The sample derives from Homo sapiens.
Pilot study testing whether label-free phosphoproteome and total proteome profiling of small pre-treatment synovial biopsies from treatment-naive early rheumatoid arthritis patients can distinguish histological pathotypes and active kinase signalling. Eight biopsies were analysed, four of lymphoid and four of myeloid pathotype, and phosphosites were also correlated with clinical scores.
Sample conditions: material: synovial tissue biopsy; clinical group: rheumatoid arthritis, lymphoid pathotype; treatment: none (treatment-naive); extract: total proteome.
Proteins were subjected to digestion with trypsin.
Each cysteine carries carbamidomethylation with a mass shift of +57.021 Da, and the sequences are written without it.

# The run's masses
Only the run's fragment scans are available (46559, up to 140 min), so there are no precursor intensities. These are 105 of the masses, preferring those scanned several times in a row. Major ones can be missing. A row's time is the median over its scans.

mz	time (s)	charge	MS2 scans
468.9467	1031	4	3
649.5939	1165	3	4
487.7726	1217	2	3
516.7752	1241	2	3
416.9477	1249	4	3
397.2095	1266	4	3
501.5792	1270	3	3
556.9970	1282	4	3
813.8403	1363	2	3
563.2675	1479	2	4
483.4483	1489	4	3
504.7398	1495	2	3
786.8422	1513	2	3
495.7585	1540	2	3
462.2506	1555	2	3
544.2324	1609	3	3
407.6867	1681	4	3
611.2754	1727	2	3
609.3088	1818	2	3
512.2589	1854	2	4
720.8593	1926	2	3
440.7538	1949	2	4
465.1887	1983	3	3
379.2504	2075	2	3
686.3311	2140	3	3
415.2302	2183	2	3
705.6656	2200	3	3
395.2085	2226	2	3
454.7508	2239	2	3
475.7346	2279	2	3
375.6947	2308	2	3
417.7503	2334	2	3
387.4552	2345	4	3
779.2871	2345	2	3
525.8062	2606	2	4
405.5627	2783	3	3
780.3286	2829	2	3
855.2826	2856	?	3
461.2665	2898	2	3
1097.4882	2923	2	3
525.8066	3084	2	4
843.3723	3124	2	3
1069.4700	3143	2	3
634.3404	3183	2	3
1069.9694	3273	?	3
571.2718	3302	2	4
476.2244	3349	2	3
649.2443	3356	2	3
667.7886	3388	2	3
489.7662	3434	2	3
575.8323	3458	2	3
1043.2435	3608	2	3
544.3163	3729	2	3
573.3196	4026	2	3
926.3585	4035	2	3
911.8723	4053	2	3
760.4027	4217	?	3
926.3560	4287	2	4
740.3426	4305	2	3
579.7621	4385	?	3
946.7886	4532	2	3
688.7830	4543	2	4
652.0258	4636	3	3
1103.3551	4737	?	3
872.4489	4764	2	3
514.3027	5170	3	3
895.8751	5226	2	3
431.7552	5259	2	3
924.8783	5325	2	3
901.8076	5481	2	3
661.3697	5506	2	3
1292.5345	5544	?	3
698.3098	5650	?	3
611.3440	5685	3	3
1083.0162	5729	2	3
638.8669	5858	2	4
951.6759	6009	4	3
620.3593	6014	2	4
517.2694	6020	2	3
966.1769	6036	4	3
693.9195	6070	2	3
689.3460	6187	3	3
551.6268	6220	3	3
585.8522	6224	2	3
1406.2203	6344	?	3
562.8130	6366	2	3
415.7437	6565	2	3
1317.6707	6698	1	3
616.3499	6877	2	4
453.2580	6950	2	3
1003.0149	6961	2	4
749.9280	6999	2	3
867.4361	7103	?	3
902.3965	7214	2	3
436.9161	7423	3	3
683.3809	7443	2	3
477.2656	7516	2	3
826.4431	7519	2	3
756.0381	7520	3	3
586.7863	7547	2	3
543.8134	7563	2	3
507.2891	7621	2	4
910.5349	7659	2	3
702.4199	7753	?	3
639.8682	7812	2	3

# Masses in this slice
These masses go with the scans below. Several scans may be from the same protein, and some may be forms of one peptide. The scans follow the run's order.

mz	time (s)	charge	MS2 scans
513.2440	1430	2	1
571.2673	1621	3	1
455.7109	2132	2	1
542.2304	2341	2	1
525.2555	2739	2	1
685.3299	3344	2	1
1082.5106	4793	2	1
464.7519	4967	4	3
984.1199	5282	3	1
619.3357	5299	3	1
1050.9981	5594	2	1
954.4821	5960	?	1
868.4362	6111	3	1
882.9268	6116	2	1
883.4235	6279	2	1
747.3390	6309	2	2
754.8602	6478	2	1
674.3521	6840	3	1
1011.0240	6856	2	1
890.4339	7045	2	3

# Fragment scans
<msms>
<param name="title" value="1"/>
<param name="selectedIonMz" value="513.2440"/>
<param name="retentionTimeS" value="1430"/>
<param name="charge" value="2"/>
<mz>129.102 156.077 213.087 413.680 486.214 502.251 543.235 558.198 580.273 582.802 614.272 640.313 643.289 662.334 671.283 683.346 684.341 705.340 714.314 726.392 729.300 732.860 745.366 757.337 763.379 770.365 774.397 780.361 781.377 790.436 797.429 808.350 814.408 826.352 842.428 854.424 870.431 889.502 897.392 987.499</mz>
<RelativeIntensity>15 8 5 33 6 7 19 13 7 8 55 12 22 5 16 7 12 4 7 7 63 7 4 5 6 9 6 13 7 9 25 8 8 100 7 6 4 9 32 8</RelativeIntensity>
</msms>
Proposed sequence: KAPDAGGCLH
Reliability: 0.99
Not ruled out: none found
Fragment annotation: 156.08 is y1; 486.21 is y4; 543.24 is y5; 614.27 is y6; 729.30 is y7; 826.35 is y8; 413.68 is y8++; 897.39 is y9; 757.34 is b8; 580.27 is b7-NH3; 213.09 is int(PD); 558.20 is int(PDAGGC)

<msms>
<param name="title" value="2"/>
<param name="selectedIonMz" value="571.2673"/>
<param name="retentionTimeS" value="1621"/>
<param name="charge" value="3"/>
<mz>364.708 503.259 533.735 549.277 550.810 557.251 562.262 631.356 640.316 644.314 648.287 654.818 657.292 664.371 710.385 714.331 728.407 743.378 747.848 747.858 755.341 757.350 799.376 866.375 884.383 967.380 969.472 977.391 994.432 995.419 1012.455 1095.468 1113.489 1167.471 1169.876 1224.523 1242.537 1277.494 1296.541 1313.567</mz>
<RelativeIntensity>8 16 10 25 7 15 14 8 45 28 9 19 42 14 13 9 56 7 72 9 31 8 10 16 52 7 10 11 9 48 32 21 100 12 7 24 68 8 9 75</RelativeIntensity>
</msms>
Proposed sequence: PTSLAETQEDHNGGQK
Reliability: 0.99
Not ruled out: none found
Fragment annotation: 503.26 is y5; 640.32 is y6; 755.34 is y7; 884.38 is y8; 1012.46 is y9; 1113.49 is y10; 557.25 is y10++; 1242.54 is y11; 1313.57 is y12; 657.29 is y12++; 757.35 is y14++; 866.38 is y8-H2O; 994.43 is y9-H2O; 995.42 is y9-NH3; 1224.52 is y11-H2O; 1296.54 is y12-NH3; 648.29 is y12-H2O++

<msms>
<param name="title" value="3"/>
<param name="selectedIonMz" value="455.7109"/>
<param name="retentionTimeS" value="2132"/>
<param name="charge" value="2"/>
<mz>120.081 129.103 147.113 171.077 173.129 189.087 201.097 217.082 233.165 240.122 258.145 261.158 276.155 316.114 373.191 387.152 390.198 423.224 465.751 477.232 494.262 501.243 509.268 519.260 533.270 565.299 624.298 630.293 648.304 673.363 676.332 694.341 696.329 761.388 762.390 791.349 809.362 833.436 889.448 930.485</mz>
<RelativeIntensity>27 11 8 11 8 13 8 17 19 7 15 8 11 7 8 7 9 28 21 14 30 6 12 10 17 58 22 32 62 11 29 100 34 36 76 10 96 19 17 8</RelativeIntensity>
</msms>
Proposed sequence: TDEAAFQ(+0.98)K
Reliability: 0.99
Not ruled out: none found
Fragment annotation: 147.11 is y1; 276.16 is y2; 423.22 is y3; 494.26 is y4; 565.30 is y5; 694.34 is y6; 809.36 is y7; 217.08 is b2; 129.10 is y1-H2O; 258.15 is y2-H2O; 477.23 is y4-NH3; 676.33 is y6-H2O; 189.09 is a2; 316.11 is int(DEA); 387.15 is int(DEAA); 120.08 is immonium F

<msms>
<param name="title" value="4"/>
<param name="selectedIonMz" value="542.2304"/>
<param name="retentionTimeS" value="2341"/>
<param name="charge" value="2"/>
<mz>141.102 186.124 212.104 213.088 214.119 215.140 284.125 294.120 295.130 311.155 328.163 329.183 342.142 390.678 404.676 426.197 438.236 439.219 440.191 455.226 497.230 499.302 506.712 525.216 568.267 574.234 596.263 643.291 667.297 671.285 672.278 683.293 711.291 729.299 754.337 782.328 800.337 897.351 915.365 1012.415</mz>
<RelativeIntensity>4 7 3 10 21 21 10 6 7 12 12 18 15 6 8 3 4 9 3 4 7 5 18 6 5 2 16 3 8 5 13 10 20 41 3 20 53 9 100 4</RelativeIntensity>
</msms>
Proposed sequence: APDAGGCLHAD
Reliability: 0.99
Not ruled out: none found
Fragment annotation: 342.14 is y3; 455.23 is y4; 672.28 is y6; 729.30 is y7; 800.34 is y8; 915.37 is y9; 1012.42 is y10; 506.71 is y10++; 284.13 is b3; 440.19 is b9++; 711.29 is y7-H2O; 782.33 is y8-H2O; 897.35 is y9-H2O; 141.10 is a2; 213.09 is int(PD)

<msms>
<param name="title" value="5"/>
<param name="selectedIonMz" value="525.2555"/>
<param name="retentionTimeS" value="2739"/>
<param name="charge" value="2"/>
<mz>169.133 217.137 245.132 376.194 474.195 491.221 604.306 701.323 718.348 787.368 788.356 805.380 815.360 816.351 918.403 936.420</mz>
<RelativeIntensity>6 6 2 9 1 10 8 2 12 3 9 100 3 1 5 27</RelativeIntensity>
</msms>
Proposed sequence: LMSNLDSNR
Reliability: 0.99
Not ruled out: none found
Fragment annotation: 376.19 is y3; 491.22 is y4; 604.31 is y5; 718.35 is y6; 805.38 is y7; 936.42 is y8; 245.13 is b2; 474.20 is y4-NH3; 701.32 is y6-NH3; 787.37 is y7-H2O; 788.36 is y7-NH3; 918.40 is y8-H2O; 217.14 is a2

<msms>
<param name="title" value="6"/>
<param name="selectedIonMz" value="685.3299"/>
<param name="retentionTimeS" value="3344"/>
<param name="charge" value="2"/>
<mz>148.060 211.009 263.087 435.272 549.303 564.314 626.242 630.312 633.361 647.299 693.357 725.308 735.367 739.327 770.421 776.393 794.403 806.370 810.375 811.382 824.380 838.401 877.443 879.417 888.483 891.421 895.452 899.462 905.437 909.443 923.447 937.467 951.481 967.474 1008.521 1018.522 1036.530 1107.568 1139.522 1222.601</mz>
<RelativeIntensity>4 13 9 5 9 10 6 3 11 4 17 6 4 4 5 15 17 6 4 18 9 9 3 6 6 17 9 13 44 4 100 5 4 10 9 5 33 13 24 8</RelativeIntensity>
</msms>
Proposed sequence: VVVHQ(+0.98)ETEIADE
Reliability: 0.99
Not ruled out: none found
Fragment annotation: 148.06 is y1; 263.09 is y2; 435.27 is b4; 564.31 is b5; 693.36 is b6; 794.40 is b7; 923.45 is b8; 1036.53 is b9; 1107.57 is b10; 1222.60 is b11; 776.39 is b7-H2O; 905.44 is b8-H2O; 1018.52 is b9-H2O; 895.45 is a8

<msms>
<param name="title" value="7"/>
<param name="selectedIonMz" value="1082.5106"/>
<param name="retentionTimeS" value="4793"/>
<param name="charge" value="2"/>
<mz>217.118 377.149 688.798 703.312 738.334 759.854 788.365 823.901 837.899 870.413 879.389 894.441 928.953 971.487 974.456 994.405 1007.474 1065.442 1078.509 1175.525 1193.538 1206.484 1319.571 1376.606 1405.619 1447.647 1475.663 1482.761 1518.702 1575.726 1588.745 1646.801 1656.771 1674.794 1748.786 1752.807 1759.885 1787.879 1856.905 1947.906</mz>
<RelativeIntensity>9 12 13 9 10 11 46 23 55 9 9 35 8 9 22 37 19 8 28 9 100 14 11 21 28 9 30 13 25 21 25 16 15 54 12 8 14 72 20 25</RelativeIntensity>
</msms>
Proposed sequence: KAPDAGGCLHADPDLGVLCPT
Reliability: 0.99
Not ruled out: none found
Fragment annotation: 217.12 is y2; 377.15 is y3; 971.49 is y9; 1752.81 is y17; 870.41 is b9; 1007.47 is b10; 1078.51 is b11; 1193.54 is b12; 1405.62 is b14; 703.31 is b14++; 1518.70 is b15; 759.85 is b15++; 1575.73 is b16; 788.37 is b16++; 1674.79 is b17; 837.90 is b17++; 1787.88 is b18; 894.44 is b18++; 1947.91 is b19; 974.46 is b19++; 1175.53 is b12-H2O; 1656.77 is b17-H2O; 1646.80 is a17; 1759.89 is a18

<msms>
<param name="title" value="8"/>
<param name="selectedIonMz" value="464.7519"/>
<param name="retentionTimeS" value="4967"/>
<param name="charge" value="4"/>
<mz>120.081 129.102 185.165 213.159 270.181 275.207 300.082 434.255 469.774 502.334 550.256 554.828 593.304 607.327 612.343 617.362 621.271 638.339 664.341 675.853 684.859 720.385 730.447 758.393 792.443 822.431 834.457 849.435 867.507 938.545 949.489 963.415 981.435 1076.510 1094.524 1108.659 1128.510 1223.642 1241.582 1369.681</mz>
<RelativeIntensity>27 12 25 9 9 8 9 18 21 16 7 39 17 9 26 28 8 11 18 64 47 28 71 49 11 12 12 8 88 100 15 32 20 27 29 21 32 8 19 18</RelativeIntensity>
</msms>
Proposed sequence: QIVLTQSPAIMSASPGQK
Reliability: 0.35
Not ruled out: none found
Fragment annotation: 758.39 is y15++; 867.51 is b8; 938.55 is b9; 129.10 is y1-H2O

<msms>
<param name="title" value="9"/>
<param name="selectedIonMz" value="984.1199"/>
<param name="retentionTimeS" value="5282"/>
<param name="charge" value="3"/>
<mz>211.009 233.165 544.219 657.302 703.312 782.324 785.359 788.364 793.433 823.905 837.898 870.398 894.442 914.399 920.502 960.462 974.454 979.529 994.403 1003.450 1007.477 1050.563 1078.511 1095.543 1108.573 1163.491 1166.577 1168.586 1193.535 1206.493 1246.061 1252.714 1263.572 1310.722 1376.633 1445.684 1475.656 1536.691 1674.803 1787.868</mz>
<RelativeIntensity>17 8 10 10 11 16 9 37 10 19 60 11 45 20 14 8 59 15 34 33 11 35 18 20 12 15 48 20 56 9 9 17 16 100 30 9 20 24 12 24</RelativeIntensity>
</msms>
Against scan 7, this peptide measures about 786.33 Da heavier. The peaks in common include that scan's b12, b14++, b16++, b17, b17++, b18, b18++ and b19++. Moved by the same mass: scan 7's y2 to 1003.45 (y9 here), y3 to 1163.49 (y10 here).
Proposed sequence: KAPDAGGCLHADPDLGVLCPTGCQLQEA
Reliability: 0.90
Not ruled out: none found
Fragment annotation: 1003.45 is y9; 1163.49 is y10; 1007.48 is b10; 1078.51 is b11; 1193.54 is b12; 703.31 is b14++; 788.36 is b16++; 1674.80 is b17; 837.90 is b17++; 1787.87 is b18; 894.44 is b18++; 974.45 is b19++; 1246.06 is b24++; 544.22 is int(PTGCQ); 657.30 is int(PTGCQL)

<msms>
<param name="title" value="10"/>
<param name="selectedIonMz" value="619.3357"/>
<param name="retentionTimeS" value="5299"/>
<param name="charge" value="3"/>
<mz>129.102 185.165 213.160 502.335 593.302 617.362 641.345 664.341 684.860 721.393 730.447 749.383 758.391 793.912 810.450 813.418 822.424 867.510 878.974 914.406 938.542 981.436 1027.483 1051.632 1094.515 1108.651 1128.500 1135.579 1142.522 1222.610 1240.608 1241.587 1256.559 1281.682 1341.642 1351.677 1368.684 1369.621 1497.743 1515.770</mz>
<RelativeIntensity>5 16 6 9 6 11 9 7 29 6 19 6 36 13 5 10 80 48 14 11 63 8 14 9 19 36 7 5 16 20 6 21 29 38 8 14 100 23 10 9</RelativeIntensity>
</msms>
Proposed sequence: QIVLTQSPAIMSASPGQK
Reliability: 0.35
Not ruled out: KLTLFSTCSPAARTFR, 0.05
More than one sequence is compatible with the scan.
Fragment annotation, assuming the first: 1515.77 is y15; 758.39 is y15++; 867.51 is b8; 938.54 is b9; 1051.63 is b10; 129.10 is y1-H2O; 1497.74 is y15-H2O; 749.38 is y15-H2O++

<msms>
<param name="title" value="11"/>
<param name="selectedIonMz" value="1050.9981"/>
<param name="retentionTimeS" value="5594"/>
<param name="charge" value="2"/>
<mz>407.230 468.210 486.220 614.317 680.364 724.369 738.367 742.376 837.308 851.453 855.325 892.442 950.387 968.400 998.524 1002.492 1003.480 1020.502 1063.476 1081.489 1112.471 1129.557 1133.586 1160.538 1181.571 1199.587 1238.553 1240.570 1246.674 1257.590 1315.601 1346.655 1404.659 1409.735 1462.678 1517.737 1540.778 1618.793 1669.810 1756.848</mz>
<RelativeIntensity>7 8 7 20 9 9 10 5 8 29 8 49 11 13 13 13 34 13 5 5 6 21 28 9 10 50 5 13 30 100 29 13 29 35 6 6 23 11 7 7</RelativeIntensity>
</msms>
Proposed sequence: GGETSEMYLIQPDSSVKPY
Reliability: 0.90
Not ruled out: none found
Fragment annotation: 407.23 is y3; 680.36 is y6; 892.44 is y8; 1020.50 is y9; 1133.59 is y10; 1246.67 is y11; 1409.74 is y12; 1540.78 is y13; 1669.81 is y14; 1756.85 is y15; 855.33 is b8; 968.40 is b9; 1081.49 is b10; 1002.49 is y9-H2O; 1003.48 is y9-NH3; 837.31 is b8-H2O; 950.39 is b9-H2O; 1063.48 is b10-H2O; 486.22 is int(PDSSV); 614.32 is int(PDSSVK)

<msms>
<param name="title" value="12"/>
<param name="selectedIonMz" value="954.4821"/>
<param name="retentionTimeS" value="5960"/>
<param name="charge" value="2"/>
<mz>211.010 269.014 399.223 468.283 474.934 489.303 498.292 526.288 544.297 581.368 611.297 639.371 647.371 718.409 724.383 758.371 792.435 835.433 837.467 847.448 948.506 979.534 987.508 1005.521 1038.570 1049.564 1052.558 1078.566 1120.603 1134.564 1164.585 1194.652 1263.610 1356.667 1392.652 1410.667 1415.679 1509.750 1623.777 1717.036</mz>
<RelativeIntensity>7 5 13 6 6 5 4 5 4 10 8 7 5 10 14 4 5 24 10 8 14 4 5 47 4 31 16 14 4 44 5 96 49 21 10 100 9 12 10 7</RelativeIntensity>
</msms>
Proposed sequence: AVLDVFEEGTEASAATAVK
Reliability: 0.99
Not ruled out: none found
Fragment annotation: 489.30 is y5; 647.37 is y7; 718.41 is y8; 847.45 is y9; 948.51 is y10; 1005.52 is y11; 1134.56 is y12; 1263.61 is y13; 1410.67 is y14; 1509.75 is y15; 399.22 is b4; 498.29 is b5; 987.51 is y11-H2O; 1392.65 is y14-H2O

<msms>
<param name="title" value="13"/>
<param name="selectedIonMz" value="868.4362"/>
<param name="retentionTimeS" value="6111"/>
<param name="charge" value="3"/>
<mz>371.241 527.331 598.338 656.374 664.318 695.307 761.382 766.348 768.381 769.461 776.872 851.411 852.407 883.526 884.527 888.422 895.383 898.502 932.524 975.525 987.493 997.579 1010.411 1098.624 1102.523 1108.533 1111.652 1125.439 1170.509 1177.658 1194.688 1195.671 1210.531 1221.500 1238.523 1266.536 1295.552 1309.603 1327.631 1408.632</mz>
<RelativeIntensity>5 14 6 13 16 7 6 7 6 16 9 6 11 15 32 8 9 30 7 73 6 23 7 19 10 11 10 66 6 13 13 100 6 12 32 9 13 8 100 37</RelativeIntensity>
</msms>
Proposed sequence: AVPPNNSNAAEDDLPTVELQ(+0.98)GVVPR
Reliability: 0.90
Not ruled out: none found
Fragment annotation: 371.24 is y3; 527.33 is y5; 656.37 is y6; 769.46 is y7; 898.50 is y8; 997.58 is y9; 1098.62 is y10; 1195.67 is y11; 598.34 is y11++; 1295.55 is b13; 1408.63 is b14; 1177.66 is y11-H2O

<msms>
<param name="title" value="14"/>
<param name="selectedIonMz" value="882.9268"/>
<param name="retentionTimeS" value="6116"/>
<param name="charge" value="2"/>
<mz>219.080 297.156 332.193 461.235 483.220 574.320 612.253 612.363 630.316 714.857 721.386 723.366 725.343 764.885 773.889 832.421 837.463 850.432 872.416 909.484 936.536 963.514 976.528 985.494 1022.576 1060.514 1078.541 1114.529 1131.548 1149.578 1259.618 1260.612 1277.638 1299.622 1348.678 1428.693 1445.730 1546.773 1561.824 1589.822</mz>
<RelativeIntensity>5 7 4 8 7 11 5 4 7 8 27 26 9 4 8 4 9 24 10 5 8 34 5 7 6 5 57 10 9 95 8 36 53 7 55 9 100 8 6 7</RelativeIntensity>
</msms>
Proposed sequence: SMTPAQADLEFLENAK
Reliability: 0.99
Not ruled out: none found
Fragment annotation: 332.19 is y3; 461.24 is y4; 574.32 is y5; 721.39 is y6; 850.43 is y7; 963.51 is y8; 1078.54 is y9; 1149.58 is y10; 1277.64 is y11; 1348.68 is y12; 1445.73 is y13; 723.37 is y13++; 1546.77 is y14; 773.89 is y14++; 219.08 is b2; 832.42 is y7-H2O; 1259.62 is y11-H2O; 1260.61 is y11-NH3; 630.32 is y11-H2O++; 1428.69 is y13-NH3; 714.86 is y13-NH3++; 764.89 is y14-H2O++; 297.16 is int(PAQ); 483.22 is int(PAQAD)

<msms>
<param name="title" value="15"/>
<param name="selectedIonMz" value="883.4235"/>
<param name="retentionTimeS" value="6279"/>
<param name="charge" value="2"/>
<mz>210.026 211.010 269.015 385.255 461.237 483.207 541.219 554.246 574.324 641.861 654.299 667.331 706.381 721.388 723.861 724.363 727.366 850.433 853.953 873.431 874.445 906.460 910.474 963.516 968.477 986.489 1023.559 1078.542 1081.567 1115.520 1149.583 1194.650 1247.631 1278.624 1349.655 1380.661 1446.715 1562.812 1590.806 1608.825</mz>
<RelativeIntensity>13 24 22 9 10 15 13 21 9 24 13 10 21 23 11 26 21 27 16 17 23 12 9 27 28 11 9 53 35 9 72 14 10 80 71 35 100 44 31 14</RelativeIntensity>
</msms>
Relative to scan 14, the neutral mass is about 0.99 Da heavier. The peaks in common include scan 14's y4, y5, y6, y7, y8, y9 and y10. Moved by the same mass, divided by the ion's charge: scan 14's y11 to 1278.62, y12 to 1349.66, y13 to 1446.72, y13++ to 723.86.
Proposed sequence: SMTPAQ(+0.98)ADLEFLENAK
Reliability: 0.90
Not ruled out: none found
Fragment annotation: 461.24 is y4; 574.32 is y5; 721.39 is y6; 850.43 is y7; 963.52 is y8; 1078.54 is y9; 1149.58 is y10; 1278.62 is y11; 1349.66 is y12; 1446.72 is y13; 723.86 is y13++

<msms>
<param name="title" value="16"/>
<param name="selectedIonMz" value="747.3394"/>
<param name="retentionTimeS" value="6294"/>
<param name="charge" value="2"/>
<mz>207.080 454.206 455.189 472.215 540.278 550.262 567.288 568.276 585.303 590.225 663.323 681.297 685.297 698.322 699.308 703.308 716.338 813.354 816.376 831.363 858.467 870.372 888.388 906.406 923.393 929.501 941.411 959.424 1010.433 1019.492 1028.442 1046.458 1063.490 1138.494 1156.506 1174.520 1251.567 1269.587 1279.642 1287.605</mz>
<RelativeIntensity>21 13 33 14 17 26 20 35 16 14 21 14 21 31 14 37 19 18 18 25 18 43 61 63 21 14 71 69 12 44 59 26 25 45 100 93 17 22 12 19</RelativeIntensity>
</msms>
Proposed sequence: GTAGNALMDGASQLMG
Reliability: 0.99
Not ruled out: none found
Fragment annotation: 207.08 is y2; 663.32 is y7; 472.22 is b6; 585.30 is b7; 716.34 is b8; 831.36 is b9; 888.39 is b10; 959.42 is b11; 1046.46 is b12; 1174.52 is b13; 1287.61 is b14; 454.21 is b6-H2O; 455.19 is b6-NH3; 567.29 is b7-H2O; 568.28 is b7-NH3; 698.32 is b8-H2O; 699.31 is b8-NH3; 813.35 is b9-H2O; 870.37 is b10-H2O; 941.41 is b11-H2O; 1028.44 is b12-H2O; 1156.51 is b13-H2O; 1269.59 is b14-H2O

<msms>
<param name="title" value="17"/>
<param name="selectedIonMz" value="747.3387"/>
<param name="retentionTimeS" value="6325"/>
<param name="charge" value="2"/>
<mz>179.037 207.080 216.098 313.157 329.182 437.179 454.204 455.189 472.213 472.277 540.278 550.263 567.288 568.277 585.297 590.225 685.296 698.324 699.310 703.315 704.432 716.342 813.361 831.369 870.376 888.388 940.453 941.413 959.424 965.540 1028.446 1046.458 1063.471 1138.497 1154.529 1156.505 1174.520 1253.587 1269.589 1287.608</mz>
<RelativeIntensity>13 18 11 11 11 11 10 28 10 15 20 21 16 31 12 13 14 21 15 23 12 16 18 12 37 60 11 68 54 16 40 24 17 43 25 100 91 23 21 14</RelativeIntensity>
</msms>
The same precursor as scan 16. Recurring here: that scan's b8, b9, b10, b11, b12, b13, b14 and y2.
Proposed sequence: GTAGNALMDGASQLMG
Reliability: 0.99
Not ruled out: none found
Fragment annotation: 207.08 is y2; 472.21 is b6; 585.30 is b7; 716.34 is b8; 831.37 is b9; 888.39 is b10; 959.42 is b11; 1046.46 is b12; 1174.52 is b13; 1287.61 is b14; 454.20 is b6-H2O; 455.19 is b6-NH3; 567.29 is b7-H2O; 568.28 is b7-NH3; 698.32 is b8-H2O; 699.31 is b8-NH3; 813.36 is b9-H2O; 870.38 is b10-H2O; 941.41 is b11-H2O; 1028.45 is b12-H2O; 1156.51 is b13-H2O; 1269.59 is b14-H2O; 216.10 is int(SQ); 329.18 is int(SQL)

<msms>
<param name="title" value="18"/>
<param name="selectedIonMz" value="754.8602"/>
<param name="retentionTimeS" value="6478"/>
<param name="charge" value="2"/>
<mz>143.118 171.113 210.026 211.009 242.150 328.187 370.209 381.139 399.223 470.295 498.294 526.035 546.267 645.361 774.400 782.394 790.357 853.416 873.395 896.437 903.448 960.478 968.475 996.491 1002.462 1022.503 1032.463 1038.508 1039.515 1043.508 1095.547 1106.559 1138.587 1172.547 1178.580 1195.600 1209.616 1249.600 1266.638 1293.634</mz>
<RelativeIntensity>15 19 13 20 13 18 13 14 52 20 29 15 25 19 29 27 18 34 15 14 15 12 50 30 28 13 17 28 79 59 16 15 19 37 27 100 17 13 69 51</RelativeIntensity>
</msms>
Proposed sequence: AVLDVFEEGTEASAA
Reliability: 0.99
Not ruled out: none found
Fragment annotation: 171.11 is b2; 399.22 is b4; 498.29 is b5; 645.36 is b6; 774.40 is b7; 903.45 is b8; 960.48 is b9; 1043.51 is b10-H2O; 1172.55 is b11-H2O; 143.12 is a2; 470.30 is a5; 328.19 is int(VLD)

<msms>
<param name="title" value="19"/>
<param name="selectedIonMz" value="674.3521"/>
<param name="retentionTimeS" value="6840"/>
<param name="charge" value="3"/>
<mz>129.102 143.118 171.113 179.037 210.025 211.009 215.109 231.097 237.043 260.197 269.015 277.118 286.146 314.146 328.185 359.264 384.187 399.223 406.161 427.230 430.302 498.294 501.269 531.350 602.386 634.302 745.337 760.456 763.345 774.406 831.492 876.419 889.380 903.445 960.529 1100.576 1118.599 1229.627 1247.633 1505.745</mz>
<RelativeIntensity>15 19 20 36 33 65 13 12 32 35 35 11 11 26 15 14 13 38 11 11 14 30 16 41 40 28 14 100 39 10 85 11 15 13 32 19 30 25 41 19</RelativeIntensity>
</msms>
Compared with scan 12, the neutral mass is about 113.08 Da heavier. The peaks in common include scan 12's b4 and b5. Shifted by that mass: scan 12's y5 to 602.39 (y6 here), y7 to 760.46 (y8 here), y8 to 831.49 (y9 here), y9 to 960.53 (y10 here), y11 to 1118.60 (y12 here).
Proposed sequence: AVLDVFEEGTEASAATAVKI
Reliability: 0.99
Not ruled out: none found
Fragment annotation: 260.20 is y2; 359.26 is y3; 430.30 is y4; 531.35 is y5; 602.39 is y6; 760.46 is y8; 831.49 is y9; 960.53 is y10; 1118.60 is y12; 171.11 is b2; 399.22 is b4; 498.29 is b5; 774.41 is b7; 903.45 is b8; 1229.63 is y13-H2O; 1505.75 is y15-H2O; 143.12 is a2; 231.10 is int(TE); 277.12 is int(FE); 328.19 is int(VLD); 406.16 is int(FEE)

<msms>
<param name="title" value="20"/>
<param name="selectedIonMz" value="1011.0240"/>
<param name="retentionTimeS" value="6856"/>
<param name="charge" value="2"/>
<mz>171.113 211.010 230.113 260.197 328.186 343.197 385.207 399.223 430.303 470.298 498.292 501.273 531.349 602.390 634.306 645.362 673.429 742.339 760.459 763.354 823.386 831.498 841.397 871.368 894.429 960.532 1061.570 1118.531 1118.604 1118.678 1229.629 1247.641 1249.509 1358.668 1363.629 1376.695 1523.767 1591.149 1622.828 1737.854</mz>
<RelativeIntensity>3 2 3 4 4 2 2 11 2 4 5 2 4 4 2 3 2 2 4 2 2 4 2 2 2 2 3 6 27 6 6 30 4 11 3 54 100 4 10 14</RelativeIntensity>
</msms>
Same neutral mass as scan 19, at another charge and at about the same time. Recurring here: scan 19's y2, y4, y5, y6, y8, y9, y10 and y12.
Proposed sequence: AVLDVFEEGTEASAATAVKI
Reliability: 0.99
Not ruled out: none found
Fragment annotation: 260.20 is y2; 430.30 is y4; 531.35 is y5; 602.39 is y6; 673.43 is y7; 760.46 is y8; 831.50 is y9; 960.53 is y10; 1061.57 is y11; 1118.60 is y12; 1247.64 is y13; 1376.70 is y14; 1523.77 is y15; 1622.83 is y16; 1737.85 is y17; 171.11 is b2; 399.22 is b4; 498.29 is b5; 645.36 is b6; 1229.63 is y13-H2O; 1358.67 is y14-H2O; 470.30 is a5; 230.11 is int(ASA); 328.19 is int(VLD); 343.20 is int(ATAV)

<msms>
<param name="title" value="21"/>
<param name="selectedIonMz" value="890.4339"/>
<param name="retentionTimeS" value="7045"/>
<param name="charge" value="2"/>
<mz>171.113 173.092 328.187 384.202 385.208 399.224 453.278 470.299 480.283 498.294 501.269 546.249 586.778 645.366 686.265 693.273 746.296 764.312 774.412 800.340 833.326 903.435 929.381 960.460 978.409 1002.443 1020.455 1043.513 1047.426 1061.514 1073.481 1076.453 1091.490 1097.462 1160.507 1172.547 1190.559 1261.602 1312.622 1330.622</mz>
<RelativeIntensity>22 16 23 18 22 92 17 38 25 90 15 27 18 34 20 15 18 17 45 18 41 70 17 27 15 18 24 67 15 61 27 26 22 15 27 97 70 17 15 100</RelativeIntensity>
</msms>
Compared with scan 20, the neutral mass is about 241.18 Da lighter. Recurring here: scan 20's b2, b4, b5 and b6.
Proposed sequence: AVLDVFEEGTEASAATAV
Reliability: 0.99
Not ruled out: none found
Fragment annotation: 171.11 is b2; 399.22 is b4; 498.29 is b5; 645.37 is b6; 774.41 is b7; 903.44 is b8; 960.46 is b9; 1061.51 is b10; 1190.56 is b11; 1261.60 is b12; 501.27 is y6-H2O; 480.28 is b5-H2O; 1043.51 is b10-H2O; 1172.55 is b11-H2O; 1330.62 is b13-H2O; 470.30 is a5; 173.09 is int(AT); 328.19 is int(VLD)

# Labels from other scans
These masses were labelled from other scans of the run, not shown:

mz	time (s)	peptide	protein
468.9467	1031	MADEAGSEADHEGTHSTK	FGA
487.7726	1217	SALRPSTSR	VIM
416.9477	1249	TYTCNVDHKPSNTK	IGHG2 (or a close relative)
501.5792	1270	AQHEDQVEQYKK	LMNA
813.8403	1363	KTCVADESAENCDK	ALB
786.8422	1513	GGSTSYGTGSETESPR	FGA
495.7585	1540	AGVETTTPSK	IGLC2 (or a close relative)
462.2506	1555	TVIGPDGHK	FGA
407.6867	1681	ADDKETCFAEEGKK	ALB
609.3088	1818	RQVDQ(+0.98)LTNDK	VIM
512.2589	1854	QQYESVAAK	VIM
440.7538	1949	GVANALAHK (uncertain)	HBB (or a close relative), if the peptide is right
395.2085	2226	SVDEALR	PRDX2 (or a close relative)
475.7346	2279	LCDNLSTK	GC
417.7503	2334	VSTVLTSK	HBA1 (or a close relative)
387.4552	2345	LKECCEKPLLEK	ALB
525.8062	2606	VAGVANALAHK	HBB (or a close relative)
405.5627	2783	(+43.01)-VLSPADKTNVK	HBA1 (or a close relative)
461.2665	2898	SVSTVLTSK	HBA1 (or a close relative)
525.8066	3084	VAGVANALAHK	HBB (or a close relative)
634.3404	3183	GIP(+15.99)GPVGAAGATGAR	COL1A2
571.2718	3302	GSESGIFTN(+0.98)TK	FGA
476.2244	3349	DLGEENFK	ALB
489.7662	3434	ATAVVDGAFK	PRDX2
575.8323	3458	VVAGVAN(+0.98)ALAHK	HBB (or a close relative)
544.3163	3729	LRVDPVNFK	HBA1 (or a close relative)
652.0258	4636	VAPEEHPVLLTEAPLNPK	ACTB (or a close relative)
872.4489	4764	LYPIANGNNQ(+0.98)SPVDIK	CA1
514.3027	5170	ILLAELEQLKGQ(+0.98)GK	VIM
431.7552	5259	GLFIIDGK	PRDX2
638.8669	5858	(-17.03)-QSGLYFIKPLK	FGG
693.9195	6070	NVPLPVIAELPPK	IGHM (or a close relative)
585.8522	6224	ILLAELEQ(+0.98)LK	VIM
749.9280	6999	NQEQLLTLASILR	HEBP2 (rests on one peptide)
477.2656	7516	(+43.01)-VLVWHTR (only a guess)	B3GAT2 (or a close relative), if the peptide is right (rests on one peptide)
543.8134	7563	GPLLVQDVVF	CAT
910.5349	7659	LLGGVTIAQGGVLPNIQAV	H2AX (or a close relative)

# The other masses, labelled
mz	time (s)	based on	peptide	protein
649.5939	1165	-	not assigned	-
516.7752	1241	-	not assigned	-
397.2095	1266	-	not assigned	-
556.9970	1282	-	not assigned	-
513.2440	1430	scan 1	KAPDAGGCLH	FGB
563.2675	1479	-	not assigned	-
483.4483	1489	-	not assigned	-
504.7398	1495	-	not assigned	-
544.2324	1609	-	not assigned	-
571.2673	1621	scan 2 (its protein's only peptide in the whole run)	PTSLAETQEDHNGGQK	ITGB2 (rests on one peptide)
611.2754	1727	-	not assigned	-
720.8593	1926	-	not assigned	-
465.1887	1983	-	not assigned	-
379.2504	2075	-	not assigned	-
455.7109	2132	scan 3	TDEAAFQ(+0.98)K	S100A4
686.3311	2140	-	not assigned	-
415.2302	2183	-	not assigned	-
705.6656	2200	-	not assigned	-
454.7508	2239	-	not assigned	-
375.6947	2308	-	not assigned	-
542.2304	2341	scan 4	APDAGGCLHAD	FGB
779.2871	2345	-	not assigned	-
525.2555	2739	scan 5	LMSNLDSNR	S100A4
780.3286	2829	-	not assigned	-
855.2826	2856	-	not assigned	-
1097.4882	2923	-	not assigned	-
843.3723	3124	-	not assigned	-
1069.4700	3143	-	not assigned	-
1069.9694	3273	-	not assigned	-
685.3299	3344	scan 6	VVVHQ(+0.98)ETEIADE	EPB41
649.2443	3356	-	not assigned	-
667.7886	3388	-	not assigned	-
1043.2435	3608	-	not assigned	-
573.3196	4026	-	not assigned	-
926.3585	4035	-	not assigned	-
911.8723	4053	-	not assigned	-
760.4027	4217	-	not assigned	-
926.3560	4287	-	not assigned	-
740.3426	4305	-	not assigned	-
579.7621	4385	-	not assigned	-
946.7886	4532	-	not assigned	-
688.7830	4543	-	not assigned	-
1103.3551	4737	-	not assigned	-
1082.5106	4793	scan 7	KAPDAGGCLHADPDLGVLCPT	FGB
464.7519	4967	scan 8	QIVLTQSPAIMSASPGQK (only a guess)	-
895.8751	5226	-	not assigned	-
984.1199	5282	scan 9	KAPDAGGCLHADPDLGVLCPTGCQLQEA	FGB
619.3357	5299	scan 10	QIVLTQSPAIMSASPGQK (only a guess)	-
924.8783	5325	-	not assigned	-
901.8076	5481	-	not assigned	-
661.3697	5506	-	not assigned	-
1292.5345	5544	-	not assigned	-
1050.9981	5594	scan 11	GGETSEMYLIQPDSSVKPY	FGB
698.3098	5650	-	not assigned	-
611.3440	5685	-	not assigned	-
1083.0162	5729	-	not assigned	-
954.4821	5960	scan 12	AVLDVFEEGTEASAATAVK	SERPINA3
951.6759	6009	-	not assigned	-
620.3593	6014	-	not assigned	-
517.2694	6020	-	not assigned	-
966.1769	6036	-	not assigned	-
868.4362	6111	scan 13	AVPPNNSNAAEDDLPTVELQ(+0.98)GVVPR	F13A1
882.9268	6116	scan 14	SMTPAQADLEFLENAK	EPB41
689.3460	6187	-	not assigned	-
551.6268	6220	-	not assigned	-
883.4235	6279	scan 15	SMTPAQ(+0.98)ADLEFLENAK	EPB41
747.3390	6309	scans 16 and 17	GTAGNALMDGASQLMG	FGB
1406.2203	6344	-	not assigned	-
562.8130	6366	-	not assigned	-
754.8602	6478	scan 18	AVLDVFEEGTEASAA	SERPINA3
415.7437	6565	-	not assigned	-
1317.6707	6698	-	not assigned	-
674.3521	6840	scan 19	AVLDVFEEGTEASAATAVKI	SERPINA3
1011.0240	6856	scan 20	AVLDVFEEGTEASAATAVKI	SERPINA3
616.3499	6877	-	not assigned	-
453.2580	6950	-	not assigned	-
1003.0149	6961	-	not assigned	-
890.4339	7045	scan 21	AVLDVFEEGTEASAATAV	SERPINA3
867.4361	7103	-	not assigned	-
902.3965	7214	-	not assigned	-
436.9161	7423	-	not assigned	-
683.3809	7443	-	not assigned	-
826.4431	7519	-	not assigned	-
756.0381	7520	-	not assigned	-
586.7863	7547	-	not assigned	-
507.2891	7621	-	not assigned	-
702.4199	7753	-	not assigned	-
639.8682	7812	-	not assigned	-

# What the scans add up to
- Scans 1, 4, 7, 9, 11, 16 and 17: 6 peptides of Fibrinogen beta chain (FGB, P02675). These scans cover residues 88-115, 248-266 and 377-392 of its 491 residues.
- Scans 3 and 5: 2 peptides of Protein S100-A4 (S100A4, P26447). These scans cover residues 50-66 of its 101 residues.
- Scans 6, 14 and 15: 2 peptides of Protein 4.1 (EPB41, P11171). These scans cover residues 376-391 and 853-864 of its 864 residues.
- Scans 12, 18, 19, 20 and 21: 4 peptides of Alpha-1-antichymotrypsin (SERPINA3, P01011). These scans cover residues 361-380 of its 423 residues.